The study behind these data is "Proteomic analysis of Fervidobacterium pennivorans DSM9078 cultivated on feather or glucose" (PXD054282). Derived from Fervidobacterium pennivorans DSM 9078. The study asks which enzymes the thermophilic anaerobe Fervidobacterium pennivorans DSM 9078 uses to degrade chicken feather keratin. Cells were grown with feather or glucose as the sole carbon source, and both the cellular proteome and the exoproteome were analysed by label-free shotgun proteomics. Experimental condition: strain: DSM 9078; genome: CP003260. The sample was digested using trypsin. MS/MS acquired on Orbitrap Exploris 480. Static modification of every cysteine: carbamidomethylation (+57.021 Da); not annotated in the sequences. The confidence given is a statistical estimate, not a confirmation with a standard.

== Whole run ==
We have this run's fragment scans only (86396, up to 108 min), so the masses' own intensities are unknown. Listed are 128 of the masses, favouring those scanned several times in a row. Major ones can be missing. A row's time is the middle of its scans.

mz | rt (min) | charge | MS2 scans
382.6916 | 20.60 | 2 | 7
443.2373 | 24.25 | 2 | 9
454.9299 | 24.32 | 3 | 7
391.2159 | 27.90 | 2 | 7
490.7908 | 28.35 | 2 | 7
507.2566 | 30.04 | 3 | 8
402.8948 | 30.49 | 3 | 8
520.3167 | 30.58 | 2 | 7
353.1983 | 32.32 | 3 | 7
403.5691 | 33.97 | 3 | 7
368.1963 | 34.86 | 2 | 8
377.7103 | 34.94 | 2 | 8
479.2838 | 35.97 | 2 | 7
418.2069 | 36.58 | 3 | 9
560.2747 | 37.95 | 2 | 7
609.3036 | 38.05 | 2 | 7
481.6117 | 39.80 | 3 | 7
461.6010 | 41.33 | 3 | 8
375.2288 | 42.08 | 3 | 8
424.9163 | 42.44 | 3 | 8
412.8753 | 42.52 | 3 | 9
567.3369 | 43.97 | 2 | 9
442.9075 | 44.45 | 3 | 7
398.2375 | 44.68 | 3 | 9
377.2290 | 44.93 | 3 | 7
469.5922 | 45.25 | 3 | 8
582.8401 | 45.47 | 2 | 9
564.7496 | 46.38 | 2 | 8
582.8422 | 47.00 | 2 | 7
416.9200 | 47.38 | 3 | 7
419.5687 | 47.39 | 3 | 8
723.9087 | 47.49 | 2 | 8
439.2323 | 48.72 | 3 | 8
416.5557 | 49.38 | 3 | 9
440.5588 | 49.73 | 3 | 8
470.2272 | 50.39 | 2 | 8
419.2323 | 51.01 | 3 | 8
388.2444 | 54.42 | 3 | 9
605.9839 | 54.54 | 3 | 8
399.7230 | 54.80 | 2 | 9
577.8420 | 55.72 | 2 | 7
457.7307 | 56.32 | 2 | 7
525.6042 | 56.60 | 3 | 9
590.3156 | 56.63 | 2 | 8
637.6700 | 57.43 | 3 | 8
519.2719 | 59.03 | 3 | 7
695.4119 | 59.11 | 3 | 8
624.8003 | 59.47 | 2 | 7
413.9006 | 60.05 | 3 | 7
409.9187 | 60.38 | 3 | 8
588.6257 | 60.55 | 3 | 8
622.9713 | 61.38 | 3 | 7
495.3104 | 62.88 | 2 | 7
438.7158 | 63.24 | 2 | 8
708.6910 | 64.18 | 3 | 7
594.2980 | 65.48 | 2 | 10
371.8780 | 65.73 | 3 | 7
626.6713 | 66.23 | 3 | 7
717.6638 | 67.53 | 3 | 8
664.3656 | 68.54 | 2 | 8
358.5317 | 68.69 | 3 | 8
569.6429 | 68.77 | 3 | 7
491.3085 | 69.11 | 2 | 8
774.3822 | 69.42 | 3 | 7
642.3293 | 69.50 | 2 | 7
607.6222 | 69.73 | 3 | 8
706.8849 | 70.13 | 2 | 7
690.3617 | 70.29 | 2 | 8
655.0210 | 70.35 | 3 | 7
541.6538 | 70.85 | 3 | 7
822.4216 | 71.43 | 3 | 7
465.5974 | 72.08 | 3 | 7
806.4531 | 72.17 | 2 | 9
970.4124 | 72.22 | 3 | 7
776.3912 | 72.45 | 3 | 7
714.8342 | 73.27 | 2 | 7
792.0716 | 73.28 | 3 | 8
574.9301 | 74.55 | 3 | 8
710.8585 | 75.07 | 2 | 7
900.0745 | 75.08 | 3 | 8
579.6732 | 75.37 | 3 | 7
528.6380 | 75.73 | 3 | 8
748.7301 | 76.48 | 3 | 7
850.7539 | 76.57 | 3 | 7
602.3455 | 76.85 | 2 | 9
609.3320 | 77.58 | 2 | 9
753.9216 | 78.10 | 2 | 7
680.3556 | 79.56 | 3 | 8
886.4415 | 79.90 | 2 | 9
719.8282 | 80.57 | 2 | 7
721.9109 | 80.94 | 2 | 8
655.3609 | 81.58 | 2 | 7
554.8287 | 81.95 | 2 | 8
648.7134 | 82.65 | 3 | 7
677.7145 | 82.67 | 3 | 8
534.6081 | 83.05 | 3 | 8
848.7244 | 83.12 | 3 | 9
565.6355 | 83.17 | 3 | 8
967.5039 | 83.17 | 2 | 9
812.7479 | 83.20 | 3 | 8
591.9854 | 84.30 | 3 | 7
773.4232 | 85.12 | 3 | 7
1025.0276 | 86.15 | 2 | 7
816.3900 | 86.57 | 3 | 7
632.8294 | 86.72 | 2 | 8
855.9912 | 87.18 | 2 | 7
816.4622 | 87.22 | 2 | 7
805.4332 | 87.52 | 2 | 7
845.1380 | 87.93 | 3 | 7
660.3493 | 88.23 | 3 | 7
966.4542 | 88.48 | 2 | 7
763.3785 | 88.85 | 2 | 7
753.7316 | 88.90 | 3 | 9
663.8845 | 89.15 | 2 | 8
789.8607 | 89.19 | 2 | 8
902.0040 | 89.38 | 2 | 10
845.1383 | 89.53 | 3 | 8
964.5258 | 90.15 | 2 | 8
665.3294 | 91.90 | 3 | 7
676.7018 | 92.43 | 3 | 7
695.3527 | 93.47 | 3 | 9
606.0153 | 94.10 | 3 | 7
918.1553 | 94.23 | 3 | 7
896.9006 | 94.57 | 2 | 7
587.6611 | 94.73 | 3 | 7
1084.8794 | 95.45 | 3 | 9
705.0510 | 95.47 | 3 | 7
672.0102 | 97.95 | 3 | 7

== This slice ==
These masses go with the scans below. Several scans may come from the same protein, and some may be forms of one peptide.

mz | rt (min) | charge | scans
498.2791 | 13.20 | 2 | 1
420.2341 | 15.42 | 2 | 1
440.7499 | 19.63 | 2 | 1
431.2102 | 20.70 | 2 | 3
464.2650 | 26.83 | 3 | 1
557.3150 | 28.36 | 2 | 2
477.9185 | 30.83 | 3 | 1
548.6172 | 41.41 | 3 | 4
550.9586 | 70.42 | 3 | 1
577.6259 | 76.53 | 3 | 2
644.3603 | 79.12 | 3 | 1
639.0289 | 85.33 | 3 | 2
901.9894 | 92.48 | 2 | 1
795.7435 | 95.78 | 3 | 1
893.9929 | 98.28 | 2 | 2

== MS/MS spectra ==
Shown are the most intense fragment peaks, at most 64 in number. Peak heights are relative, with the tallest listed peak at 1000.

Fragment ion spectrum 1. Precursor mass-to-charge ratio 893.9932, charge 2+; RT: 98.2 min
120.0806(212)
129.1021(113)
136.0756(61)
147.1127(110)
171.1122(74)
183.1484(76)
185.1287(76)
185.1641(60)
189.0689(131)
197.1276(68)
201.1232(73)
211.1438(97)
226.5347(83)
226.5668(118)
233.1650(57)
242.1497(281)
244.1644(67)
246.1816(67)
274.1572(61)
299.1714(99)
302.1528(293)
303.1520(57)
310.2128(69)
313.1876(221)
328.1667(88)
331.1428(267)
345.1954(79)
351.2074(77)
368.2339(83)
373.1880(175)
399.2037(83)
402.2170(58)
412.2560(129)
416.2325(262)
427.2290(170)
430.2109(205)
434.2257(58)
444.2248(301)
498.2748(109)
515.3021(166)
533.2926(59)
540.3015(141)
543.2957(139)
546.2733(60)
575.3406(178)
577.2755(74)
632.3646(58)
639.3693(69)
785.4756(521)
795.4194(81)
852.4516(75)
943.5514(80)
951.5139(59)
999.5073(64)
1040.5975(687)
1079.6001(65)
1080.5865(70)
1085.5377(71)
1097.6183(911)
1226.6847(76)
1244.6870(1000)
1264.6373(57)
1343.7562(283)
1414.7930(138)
Plausible peptides:
1. MGIAAVFGPGTPISEIVK 99%
Fragment annotation:
mz,ion
120.0806,imm. F
129.1021,y1-H2O
147.1127,y1
171.1122,internal GI
183.1484,internal PI-CO
185.1287,internal IA
189.0689,b2
201.1232,internal IS
211.1438,internal PI
242.1497,internal GIA
246.1816,y2
274.1572,a3
302.1528,b3
313.1876,internal GIAA
345.1954,a4
373.1880,b4
416.2325,a5
444.2248,b5
515.3021,a6
540.3015,internal PISEI
543.2957,b6
575.3406,y5
639.3693,internal PISEIV
785.4756,y7
943.5514,y9
1040.5975,y10
1079.6001,y11-H2O
1080.5865,y11-NH3
1097.6183,y11
1226.6847,y12-H2O
1244.6870,y12
1343.7562,y13
1414.7930,y14
Apparently also in the isolation window: LDAALQGPLPTQGGVEEFQVVVTDAK/3 at m/z 894.80, with y4 434.2257, y5 533.2926, y6 632.3646, y11 1264.6373

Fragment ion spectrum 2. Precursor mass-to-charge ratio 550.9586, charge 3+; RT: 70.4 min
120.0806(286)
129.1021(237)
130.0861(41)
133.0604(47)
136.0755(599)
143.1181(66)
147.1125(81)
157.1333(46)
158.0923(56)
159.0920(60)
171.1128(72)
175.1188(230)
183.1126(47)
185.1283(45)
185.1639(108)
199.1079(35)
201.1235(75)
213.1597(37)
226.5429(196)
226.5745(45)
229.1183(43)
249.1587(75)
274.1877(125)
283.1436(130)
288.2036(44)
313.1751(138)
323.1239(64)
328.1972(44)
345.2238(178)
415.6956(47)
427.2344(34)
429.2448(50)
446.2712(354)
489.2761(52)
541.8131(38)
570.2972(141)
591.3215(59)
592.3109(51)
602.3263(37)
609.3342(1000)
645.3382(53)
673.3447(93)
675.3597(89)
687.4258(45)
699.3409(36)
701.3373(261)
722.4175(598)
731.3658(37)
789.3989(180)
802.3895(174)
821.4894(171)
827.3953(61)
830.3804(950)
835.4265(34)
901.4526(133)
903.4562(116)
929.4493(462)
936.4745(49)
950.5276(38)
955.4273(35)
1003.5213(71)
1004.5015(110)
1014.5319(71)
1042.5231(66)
Plausible peptides:
1. GLRDAGMEVIYTGLR 99%
Fragment annotation:
mz,ion
136.0755,imm. Y
143.1181,a2
158.0923,y1-NH3
171.1128,b2
175.1188,y1
185.1639,internal VI-CO
201.1235,internal EV-CO
213.1597,internal VI
229.1183,internal EV
288.2036,y2
328.1972,y3-NH3
345.2238,y3
415.6956,b8²⁺
429.2448,y4-NH3
446.2712,y4
570.2972,b6
591.3215,y5-H2O
592.3109,y5-NH3
609.3342,y5
673.3447,a7
701.3373,b7
722.4175,y6
802.3895,a8
821.4894,y7
830.3804,b8
901.4526,a9
929.4493,b9
950.5276,y8
1014.5319,a10
1042.5231,b10

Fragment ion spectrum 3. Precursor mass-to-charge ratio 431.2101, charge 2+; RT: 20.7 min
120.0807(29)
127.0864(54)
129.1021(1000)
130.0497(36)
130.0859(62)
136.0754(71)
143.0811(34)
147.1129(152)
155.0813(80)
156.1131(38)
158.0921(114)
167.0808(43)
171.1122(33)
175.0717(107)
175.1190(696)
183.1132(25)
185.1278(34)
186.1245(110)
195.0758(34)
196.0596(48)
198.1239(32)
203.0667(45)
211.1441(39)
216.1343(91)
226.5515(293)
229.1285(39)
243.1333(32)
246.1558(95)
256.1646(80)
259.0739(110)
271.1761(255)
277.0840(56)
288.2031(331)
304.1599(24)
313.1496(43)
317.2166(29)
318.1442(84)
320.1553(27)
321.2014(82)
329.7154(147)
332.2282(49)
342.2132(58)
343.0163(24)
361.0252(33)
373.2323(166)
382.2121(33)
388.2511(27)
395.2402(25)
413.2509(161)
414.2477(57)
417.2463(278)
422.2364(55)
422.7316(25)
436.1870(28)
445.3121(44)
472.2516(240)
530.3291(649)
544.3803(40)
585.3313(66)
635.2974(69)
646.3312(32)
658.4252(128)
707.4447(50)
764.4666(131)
Plausible peptides: no peptide assigned

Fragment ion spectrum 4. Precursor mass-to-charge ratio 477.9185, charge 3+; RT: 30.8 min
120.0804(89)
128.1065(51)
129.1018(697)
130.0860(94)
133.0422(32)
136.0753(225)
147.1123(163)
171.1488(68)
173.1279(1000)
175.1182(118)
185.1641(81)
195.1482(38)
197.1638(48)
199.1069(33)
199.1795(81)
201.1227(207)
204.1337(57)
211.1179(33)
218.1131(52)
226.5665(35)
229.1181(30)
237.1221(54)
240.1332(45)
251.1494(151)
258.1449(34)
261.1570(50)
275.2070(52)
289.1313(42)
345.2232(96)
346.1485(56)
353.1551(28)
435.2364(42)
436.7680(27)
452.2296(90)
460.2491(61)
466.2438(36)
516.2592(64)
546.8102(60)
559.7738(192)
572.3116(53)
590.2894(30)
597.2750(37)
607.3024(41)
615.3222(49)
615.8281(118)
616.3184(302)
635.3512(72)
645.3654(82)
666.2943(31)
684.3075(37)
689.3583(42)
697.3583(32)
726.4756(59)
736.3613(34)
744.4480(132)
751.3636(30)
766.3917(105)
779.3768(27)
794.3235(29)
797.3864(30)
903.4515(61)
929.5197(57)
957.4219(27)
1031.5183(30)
Plausible peptides:
1. SILSGAHMSICKK 99%
Fragment annotation:
mz,ion
129.1018,y1-H2O
130.0860,y1-NH3
133.0422,imm. C(cam)
147.1123,y1
173.1279,a2
201.1227,b2
240.1332,internal LSG-H2O
258.1449,internal LSG
275.2070,y2
289.1313,internal CK
353.1551,internal SGAH
435.2364,y3
452.2296,y7²⁺
516.2592,y9²⁺
559.7738,y10²⁺
616.3184,y11²⁺
635.3512,y5
766.3917,y6
779.3768,b8-H2O
903.4515,y7
1031.5183,y9

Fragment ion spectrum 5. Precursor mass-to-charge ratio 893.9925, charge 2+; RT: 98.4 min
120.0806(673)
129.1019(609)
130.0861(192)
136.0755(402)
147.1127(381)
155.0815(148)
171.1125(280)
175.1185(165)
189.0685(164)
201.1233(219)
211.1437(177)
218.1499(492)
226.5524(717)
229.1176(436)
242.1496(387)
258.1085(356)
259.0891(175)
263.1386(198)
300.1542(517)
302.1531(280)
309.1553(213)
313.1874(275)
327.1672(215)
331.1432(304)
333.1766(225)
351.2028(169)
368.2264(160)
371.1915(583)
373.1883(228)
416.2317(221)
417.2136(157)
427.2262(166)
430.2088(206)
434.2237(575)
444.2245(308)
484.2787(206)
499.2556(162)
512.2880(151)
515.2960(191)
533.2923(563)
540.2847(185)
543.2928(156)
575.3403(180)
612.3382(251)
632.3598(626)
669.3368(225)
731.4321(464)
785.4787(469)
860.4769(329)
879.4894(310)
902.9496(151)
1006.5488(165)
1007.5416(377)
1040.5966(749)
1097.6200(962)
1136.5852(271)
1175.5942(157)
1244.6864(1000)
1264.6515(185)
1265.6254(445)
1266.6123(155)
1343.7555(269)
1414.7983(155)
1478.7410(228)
Same precursor as scan 1 and at about the same time. Shared peaks include scan 1's y1, y5, y7, y10, y11, y12, y13 and y14.
Plausible peptides:
1. MGIAAVFGPGTPISEIVK 99%
Fragment annotation:
mz,ion
120.0806,imm. F
129.1019,y1-H2O
130.0861,y1-NH3
147.1127,y1
189.0685,b2
242.1496,internal GIA
302.1531,b3
313.1874,internal GIAA
373.1883,b4
416.2317,a5
444.2245,b5
512.2880,y10-NH3²⁺
543.2928,b6
575.3403,y5
785.4787,y7
1040.5966,y10
1097.6200,y11
1244.6864,y12
1343.7555,y13
1414.7983,y14
Apparently also in the isolation window: LDAALQGPLPTQGGVEEFQVVVTDAK/3 at m/z 894.80, with y2 218.1499, b2 229.1176, b3 300.1542, y3 333.1766, b4 371.1915, y4 434.2237, b5 484.2787, y5 533.2923, b6 612.3382, y6 632.3598, y7 731.4321, b9 879.4894, y9 1006.5488

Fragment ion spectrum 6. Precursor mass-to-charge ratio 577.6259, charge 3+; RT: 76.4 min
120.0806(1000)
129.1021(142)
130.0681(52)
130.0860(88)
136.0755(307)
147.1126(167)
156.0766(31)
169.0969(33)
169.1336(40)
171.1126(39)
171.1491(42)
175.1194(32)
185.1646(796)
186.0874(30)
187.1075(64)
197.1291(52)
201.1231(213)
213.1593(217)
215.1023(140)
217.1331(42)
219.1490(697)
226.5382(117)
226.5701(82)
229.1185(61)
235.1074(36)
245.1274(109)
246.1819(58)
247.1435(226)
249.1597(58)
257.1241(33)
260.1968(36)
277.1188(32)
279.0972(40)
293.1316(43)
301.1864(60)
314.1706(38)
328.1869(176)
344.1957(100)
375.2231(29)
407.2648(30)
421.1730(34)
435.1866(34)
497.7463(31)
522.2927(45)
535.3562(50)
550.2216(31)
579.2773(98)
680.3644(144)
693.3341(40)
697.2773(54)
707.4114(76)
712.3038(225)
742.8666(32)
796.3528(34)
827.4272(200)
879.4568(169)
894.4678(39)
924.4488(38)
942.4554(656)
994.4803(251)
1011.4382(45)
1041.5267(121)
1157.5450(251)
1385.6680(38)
Plausible peptides: no confident match

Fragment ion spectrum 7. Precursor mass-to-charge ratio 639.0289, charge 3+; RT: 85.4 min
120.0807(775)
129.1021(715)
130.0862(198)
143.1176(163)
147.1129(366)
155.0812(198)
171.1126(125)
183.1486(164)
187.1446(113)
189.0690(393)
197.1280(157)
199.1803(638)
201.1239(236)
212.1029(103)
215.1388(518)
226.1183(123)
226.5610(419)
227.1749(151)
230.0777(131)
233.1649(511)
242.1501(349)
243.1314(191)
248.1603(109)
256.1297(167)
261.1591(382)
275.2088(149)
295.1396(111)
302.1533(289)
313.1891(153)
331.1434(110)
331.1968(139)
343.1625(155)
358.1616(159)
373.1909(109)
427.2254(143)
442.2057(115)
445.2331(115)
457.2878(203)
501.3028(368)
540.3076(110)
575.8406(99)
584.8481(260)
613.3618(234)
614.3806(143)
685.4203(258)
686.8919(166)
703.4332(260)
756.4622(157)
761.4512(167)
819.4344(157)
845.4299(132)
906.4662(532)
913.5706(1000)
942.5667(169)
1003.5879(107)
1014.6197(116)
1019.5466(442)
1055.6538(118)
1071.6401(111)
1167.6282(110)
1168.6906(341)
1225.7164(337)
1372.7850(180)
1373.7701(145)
Relative to scan 1, the neutral mass is about 128.09 Da heavier. Recurring here: scan 1's b2, b3, b4 and y1. Shifted by that mass: scan 1's y5 to 703.4332 (y6 here), y7 to 913.5706 (y8 here), y9 to 1071.6401 (y10 here), y10 to 1168.6906 (y11 here), y11 to 1225.7164 (y12 here).
Plausible peptides:
1. MGIAAVFGPGTPISEIVKK 99%
Fragment annotation:
mz,ion
120.0807,imm. F
129.1021,y1-H2O
130.0862,y1-NH3
147.1129,y1
189.0690,b2
212.1029,internal GPG
242.1501,internal GIA
256.1297,internal PGT
275.2088,y2
302.1533,b3
313.1891,internal GIAA
373.1909,b4
457.2878,y8²⁺
575.8406,y11-H2O²⁺
584.8481,y11²⁺
613.3618,y12²⁺
685.4203,y6-H2O
686.8919,y13²⁺
703.4332,y6
913.5706,y8
1014.6197,y9
1071.6401,y10
1168.6906,y11
1225.7164,y12
1372.7850,y13

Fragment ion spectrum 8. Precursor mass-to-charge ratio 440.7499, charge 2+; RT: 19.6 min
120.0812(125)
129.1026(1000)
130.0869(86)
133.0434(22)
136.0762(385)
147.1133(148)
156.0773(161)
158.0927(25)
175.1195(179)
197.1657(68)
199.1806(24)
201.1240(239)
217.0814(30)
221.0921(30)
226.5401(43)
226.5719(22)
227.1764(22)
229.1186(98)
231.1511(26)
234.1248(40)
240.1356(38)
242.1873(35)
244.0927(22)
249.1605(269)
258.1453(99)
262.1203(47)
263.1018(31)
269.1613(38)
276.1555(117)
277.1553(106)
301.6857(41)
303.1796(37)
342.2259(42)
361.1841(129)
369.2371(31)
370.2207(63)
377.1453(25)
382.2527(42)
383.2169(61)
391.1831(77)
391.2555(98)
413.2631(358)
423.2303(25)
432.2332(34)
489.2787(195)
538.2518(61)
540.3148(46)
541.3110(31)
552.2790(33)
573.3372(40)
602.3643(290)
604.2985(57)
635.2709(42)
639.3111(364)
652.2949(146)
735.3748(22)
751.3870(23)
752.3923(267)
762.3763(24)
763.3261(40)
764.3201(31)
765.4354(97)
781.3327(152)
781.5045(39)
Plausible peptides:
1. KLSTFER 95%
Fragment annotation:
mz,ion
120.0812,imm. F
158.0927,y1-NH3
175.1195,y1
242.1873,b2
432.2332,precursor-NH3²⁺
552.2790,y4
639.3111,y5
735.3748,y6-NH3
752.3923,y6
Apparently also in the isolation window: VENFDEK/2 at m/z 440.71, with y1 147.1133, b2 229.1186, y2 276.1555, y3 391.1831, y4 538.2518, y5 652.2949, y6 781.3327

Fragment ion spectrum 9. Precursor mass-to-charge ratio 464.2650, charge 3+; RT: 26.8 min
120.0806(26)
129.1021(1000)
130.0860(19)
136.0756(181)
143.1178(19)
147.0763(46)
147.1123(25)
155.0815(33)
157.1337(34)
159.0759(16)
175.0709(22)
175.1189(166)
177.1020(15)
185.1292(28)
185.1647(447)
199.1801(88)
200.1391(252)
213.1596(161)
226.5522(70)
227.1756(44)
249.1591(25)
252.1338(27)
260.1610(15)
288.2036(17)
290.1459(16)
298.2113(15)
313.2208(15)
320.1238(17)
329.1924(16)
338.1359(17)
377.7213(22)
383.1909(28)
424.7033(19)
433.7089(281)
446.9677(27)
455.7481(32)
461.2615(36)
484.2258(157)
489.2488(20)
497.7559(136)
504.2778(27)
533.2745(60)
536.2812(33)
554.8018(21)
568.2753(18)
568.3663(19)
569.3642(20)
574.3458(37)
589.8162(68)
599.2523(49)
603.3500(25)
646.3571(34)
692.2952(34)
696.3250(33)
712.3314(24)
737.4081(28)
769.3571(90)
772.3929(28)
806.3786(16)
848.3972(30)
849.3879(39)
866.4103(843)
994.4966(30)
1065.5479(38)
Plausible peptides:
1. VLIAKPGLDGHDR 99%
Fragment annotation:
mz,ion
155.0815,internal PG
157.1337,internal IA-CO
175.1189,y1
185.1292,internal IA
185.1647,a2
199.1801,internal LI-CO
200.1391,internal AK
213.1596,b2
227.1756,internal LI
290.1459,y2
298.2113,internal LIA
313.2208,internal IAK
383.1909,internal PGLD
424.7033,y8-H2O²⁺
433.7089,y8²⁺
484.2258,y4
497.7559,y9²⁺
533.2745,y10²⁺
589.8162,y11²⁺
599.2523,y5
646.3571,y12²⁺
712.3314,y6
769.3571,y7
848.3972,y8-H2O
849.3879,y8-NH3
866.4103,y8
994.4966,y9
1065.5479,y10

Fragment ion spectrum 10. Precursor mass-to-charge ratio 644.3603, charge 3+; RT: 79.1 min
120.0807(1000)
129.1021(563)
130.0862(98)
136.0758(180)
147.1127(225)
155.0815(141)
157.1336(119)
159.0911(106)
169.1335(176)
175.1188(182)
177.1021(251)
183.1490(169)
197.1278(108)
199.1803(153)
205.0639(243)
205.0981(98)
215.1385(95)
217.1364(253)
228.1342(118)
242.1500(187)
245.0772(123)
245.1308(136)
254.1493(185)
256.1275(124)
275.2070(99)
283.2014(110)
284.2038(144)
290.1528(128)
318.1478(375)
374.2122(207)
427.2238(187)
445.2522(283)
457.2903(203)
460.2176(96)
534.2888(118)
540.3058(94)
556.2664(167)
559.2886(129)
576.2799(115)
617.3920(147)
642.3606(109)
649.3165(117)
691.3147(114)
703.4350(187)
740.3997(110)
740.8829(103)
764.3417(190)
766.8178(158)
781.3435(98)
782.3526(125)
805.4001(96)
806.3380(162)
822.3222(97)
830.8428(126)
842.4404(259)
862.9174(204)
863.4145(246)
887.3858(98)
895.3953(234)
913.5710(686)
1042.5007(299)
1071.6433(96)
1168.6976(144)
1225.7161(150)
Compared with scan 7, this peptide measures about 15.99 Da heavier. The peaks in common include that scan's y1, y2, y6, y8, y8²⁺, y10, y11 and y12. Shifted by that mass: scan 7's b2 to 205.0639, b3 to 318.1478.
Plausible peptides:
1. M[Oxidation]GIAAVFGPGTPISEIVKK 99%
Fragment annotation:
mz,ion
120.0807,imm. F
129.1021,y1-H2O
130.0862,y1-NH3
147.1127,y1
205.0639,b2
242.1500,internal GIA
254.1493,b3-CH4SO
256.1275,internal PGT
275.2070,y2
290.1528,a3
318.1478,b3
457.2903,y8²⁺
460.2176,b5
540.3058,internal PISEI
559.2886,b6
642.3606,b7-CH4SO
703.4350,y6
913.5710,y8
1071.6433,y10
1168.6976,y11
1225.7161,y12

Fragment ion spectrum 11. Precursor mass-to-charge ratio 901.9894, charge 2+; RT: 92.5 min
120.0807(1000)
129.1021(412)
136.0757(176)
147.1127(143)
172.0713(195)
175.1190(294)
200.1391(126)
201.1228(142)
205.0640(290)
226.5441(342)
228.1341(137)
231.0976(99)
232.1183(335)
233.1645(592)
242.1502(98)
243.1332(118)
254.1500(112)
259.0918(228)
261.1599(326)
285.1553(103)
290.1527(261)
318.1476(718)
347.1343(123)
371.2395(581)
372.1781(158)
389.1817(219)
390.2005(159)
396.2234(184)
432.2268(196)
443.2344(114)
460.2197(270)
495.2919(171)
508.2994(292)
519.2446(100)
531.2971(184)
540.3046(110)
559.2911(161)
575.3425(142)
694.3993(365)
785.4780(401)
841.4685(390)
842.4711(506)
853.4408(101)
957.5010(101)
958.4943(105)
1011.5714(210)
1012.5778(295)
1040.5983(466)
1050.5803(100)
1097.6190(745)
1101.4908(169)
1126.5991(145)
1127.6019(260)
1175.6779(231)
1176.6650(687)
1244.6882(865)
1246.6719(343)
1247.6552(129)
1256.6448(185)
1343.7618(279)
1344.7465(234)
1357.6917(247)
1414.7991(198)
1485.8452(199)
Relative to scan 1, the neutral mass is about 15.99 Da heavier. Shared peaks include scan 1's y1, y5, y7, y10, y11, y12, y13 and y14. Moved by the same mass: scan 1's b2 to 205.0640, b3 to 318.1476, b4 to 389.1817, b5 to 460.2197, b6 to 559.2911.
Plausible peptides:
1. M[Oxidation]GIAAVFGPGTPISEIVK 99%
Fragment annotation:
mz,ion
120.0807,imm. F
129.1021,y1-H2O
147.1127,y1
205.0640,b2
242.1502,internal GIA
254.1500,b3-CH4SO
290.1527,a3
318.1476,b3
389.1817,b4
396.2234,b5-CH4SO
432.2268,a5
460.2197,b5
495.2919,b6-CH4SO
531.2971,a6
540.3046,y11-H2O²⁺
559.2911,b6
575.3425,y5
785.4780,y7
1040.5983,y10
1097.6190,y11
1244.6882,y12
1343.7618,y13
1414.7991,y14
1485.8452,y15
Apparently also in the isolation window: FLEELGVKAEEVTEDGLFSVHPVR/3 at m/z 900.80, with y1 175.1190, b2 261.1599, y3 371.2395, b3 390.2005, y4 508.2994, b4 519.2446, y6 694.3993, y7 841.4685, y9 1011.5714, y10 1126.5991

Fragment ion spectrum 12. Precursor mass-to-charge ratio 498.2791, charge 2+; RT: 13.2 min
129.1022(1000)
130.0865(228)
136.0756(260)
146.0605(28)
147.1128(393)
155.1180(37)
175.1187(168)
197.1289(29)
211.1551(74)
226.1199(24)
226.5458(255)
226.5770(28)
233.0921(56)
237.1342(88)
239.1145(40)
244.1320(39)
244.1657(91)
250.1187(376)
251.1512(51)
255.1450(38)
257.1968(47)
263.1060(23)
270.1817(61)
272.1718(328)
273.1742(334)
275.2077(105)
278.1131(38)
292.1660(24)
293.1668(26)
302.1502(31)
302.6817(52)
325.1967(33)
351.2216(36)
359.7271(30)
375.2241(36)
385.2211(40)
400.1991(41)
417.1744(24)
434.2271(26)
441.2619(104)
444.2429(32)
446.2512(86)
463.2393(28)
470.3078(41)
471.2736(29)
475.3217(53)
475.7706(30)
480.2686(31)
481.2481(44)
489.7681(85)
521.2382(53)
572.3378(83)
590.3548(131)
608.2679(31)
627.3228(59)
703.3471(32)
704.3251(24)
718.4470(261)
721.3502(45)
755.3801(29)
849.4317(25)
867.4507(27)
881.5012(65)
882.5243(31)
Plausible peptides:
1. NYKDSIKK 99%
Fragment annotation:
mz,ion
129.1022,y1-H2O
130.0865,y1-NH3
136.0756,imm. Y
147.1128,y1
250.1187,a2
257.1968,y2-H2O
275.2077,y2
278.1131,b2
359.7271,y6²⁺
441.2619,y7²⁺
444.2429,internal KDSI
475.3217,y4
489.7681,precursor-NH3²⁺
521.2382,b4
572.3378,y5-H2O
590.3548,y5
608.2679,b5
703.3471,b6-H2O
704.3251,b6-NH3
718.4470,y6
721.3502,b6
881.5012,y7

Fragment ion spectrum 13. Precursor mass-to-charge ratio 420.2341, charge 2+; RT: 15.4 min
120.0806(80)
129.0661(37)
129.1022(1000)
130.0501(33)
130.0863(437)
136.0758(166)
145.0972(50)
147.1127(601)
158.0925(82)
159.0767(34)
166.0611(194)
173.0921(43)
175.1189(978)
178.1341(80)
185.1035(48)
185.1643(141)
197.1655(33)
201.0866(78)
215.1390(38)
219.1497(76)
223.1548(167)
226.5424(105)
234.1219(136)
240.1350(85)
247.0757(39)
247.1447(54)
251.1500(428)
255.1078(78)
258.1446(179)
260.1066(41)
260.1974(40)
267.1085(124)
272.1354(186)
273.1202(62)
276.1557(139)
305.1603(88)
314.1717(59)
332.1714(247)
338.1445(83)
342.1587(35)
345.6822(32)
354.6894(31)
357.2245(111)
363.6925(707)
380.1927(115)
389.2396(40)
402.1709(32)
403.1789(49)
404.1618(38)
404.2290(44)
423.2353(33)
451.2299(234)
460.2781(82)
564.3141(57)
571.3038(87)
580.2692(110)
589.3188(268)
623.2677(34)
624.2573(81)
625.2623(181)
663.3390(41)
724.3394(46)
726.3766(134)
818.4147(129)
Plausible peptides:
1. LHEAIEK 99%
Fragment annotation:
mz,ion
129.1022,y1-H2O
130.0863,y1-NH3
147.1127,y1
223.1548,a2
251.1500,b2
258.1446,y2-H2O
276.1557,y2
314.1717,internal EAI
338.1445,internal HEA
354.6894,y6-H2O²⁺
363.6925,y6²⁺
380.1927,b3
389.2396,y3
423.2353,a4
451.2299,b4
460.2781,y4
564.3141,b5
571.3038,y5-H2O
589.3188,y5
726.3766,y6

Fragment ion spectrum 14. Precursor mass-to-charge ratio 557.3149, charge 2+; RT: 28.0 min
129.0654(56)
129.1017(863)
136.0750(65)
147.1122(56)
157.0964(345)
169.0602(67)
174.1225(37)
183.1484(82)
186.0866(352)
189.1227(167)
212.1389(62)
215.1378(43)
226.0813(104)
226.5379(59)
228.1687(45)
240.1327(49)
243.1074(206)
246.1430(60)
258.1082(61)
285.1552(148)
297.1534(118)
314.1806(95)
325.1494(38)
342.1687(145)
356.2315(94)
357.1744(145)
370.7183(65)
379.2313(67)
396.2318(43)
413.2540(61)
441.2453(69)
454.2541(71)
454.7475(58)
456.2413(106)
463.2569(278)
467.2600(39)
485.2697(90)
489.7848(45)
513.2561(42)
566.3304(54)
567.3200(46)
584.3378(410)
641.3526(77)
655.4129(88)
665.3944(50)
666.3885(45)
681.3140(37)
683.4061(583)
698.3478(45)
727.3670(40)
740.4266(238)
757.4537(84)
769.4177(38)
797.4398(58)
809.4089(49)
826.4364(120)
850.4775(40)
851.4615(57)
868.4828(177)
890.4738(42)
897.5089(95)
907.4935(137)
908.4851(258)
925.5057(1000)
Plausible peptides:
1. KVQEVVGQGVA 99%
Fragment annotation:
mz,ion
129.1017,internal VG-CO
157.0964,internal VG
186.0866,internal GQ
189.1227,y2
228.1687,b2
243.1074,internal GQG
246.1430,y3
258.1082,internal QE
285.1552,internal VGQ
356.2315,b3
357.1744,y4-NH3
370.7183,b7²⁺
454.2541,b9-H2O²⁺
454.7475,b9-NH3²⁺
456.2413,internal VQEV
463.2569,b9²⁺
467.2600,b4-H2O
485.2697,b4
566.3304,b5-H2O
584.3378,b5
655.4129,a6
665.3944,b6-H2O
683.4061,b6
740.4266,b7
850.4775,b8-H2O
851.4615,b8-NH3
868.4828,b8
897.5089,a9
907.4935,b9-H2O
908.4851,b9-NH3
925.5057,b9

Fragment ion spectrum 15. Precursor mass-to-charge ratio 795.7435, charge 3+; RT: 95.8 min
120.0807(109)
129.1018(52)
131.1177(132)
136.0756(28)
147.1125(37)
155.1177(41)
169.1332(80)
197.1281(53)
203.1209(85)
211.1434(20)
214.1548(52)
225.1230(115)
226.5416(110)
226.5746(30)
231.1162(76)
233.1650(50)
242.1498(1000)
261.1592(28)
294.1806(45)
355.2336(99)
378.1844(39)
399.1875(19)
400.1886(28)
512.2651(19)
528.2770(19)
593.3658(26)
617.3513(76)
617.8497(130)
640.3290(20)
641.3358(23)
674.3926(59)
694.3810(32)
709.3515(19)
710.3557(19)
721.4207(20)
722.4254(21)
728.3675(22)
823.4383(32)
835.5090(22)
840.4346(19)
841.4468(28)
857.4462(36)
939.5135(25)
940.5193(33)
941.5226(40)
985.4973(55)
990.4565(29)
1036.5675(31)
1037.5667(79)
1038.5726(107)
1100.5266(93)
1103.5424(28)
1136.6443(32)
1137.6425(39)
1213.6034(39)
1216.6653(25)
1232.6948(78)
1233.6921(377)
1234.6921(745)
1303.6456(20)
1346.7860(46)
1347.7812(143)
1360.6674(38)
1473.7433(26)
Plausible peptides:
1. IQEDVDVIGLSILSGAHMSICK 70%
Fragment annotation:
mz,ion
129.1018,y1-H2O
147.1125,y1
214.1548,a2
225.1230,b2-NH3
242.1498,b2
728.3675,y14-H2O²⁺
990.4565,y9
1103.5424,y10
1303.6456,y12
1473.7433,y14

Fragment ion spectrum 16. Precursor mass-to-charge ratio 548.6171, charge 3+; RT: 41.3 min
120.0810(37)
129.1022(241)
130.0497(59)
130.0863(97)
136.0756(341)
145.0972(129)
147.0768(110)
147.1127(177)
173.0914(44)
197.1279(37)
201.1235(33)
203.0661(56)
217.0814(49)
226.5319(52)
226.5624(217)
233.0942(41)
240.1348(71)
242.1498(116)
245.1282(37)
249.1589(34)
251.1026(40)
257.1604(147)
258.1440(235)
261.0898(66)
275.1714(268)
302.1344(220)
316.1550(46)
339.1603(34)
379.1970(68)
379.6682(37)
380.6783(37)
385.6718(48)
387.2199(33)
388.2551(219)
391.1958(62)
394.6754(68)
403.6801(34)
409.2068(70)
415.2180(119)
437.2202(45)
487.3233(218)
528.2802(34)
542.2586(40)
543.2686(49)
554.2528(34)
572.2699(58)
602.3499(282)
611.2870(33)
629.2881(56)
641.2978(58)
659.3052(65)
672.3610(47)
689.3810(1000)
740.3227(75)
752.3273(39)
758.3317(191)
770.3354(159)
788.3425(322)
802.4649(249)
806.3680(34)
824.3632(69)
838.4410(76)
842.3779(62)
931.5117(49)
Plausible peptides: none found

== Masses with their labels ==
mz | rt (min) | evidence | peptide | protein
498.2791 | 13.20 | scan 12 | NYKDSIKK | Response regulator of the LytR/AlgR family (H9UEI0)
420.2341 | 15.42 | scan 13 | LHEAIEK | Response regulator of the LytR/AlgR family (H9UEI0)
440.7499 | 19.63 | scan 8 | KLSTFER | Response regulator of the LytR/AlgR family (H9UEI0)
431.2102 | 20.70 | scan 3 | no label | -
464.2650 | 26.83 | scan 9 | VLIAKPGLDGHDR | Methylmalonyl-CoA mutase family protein (H9UDT1)
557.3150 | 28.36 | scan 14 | KVQEVVGQGVA | Methylmalonyl-CoA mutase family protein (H9UDT1)
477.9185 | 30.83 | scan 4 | SILSGAHMSICKK | Methylmalonyl-CoA mutase family protein (H9UDT1)
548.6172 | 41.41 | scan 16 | no label | -
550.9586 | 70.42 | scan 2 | GLRDAGMEVIYTGLR | Methylmalonyl-CoA mutase family protein (H9UDT1)
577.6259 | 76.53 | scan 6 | no label | -
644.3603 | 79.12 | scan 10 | M[Oxidation]GIAAVFGPGTPISEIVKK | Methylmalonyl-CoA mutase family protein (H9UDT1)
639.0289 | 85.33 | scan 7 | MGIAAVFGPGTPISEIVKK | Methylmalonyl-CoA mutase family protein (H9UDT1)
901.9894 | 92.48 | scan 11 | M[Oxidation]GIAAVFGPGTPISEIVK | Methylmalonyl-CoA mutase family protein (H9UDT1)
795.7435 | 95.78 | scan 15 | IQEDVDVIGLSILSGAHMSICK (uncertain) | Methylmalonyl-CoA mutase family protein (H9UDT1), if the peptide is right
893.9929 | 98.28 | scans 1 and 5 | MGIAAVFGPGTPISEIVK | Methylmalonyl-CoA mutase family protein (H9UDT1)

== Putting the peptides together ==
- Scans 1, 2, 4, 5, 7, 9, 10, 11 and 14: 6 peptides of Methylmalonyl-CoA mutase family protein (Ferpe_1615, H9UDT1). These scans cover residues 7-19, 27-41, 62-74 and 105-133 of its 133 residues. Scan 15 may belong here too.
- Scans 8, 12 and 13: 3 peptides of Response regulator of the LytR/AlgR family (Ferpe_1874, H9UEI0). These scans cover residues 104-110, 113-119 and 234-241 of its 244 residues.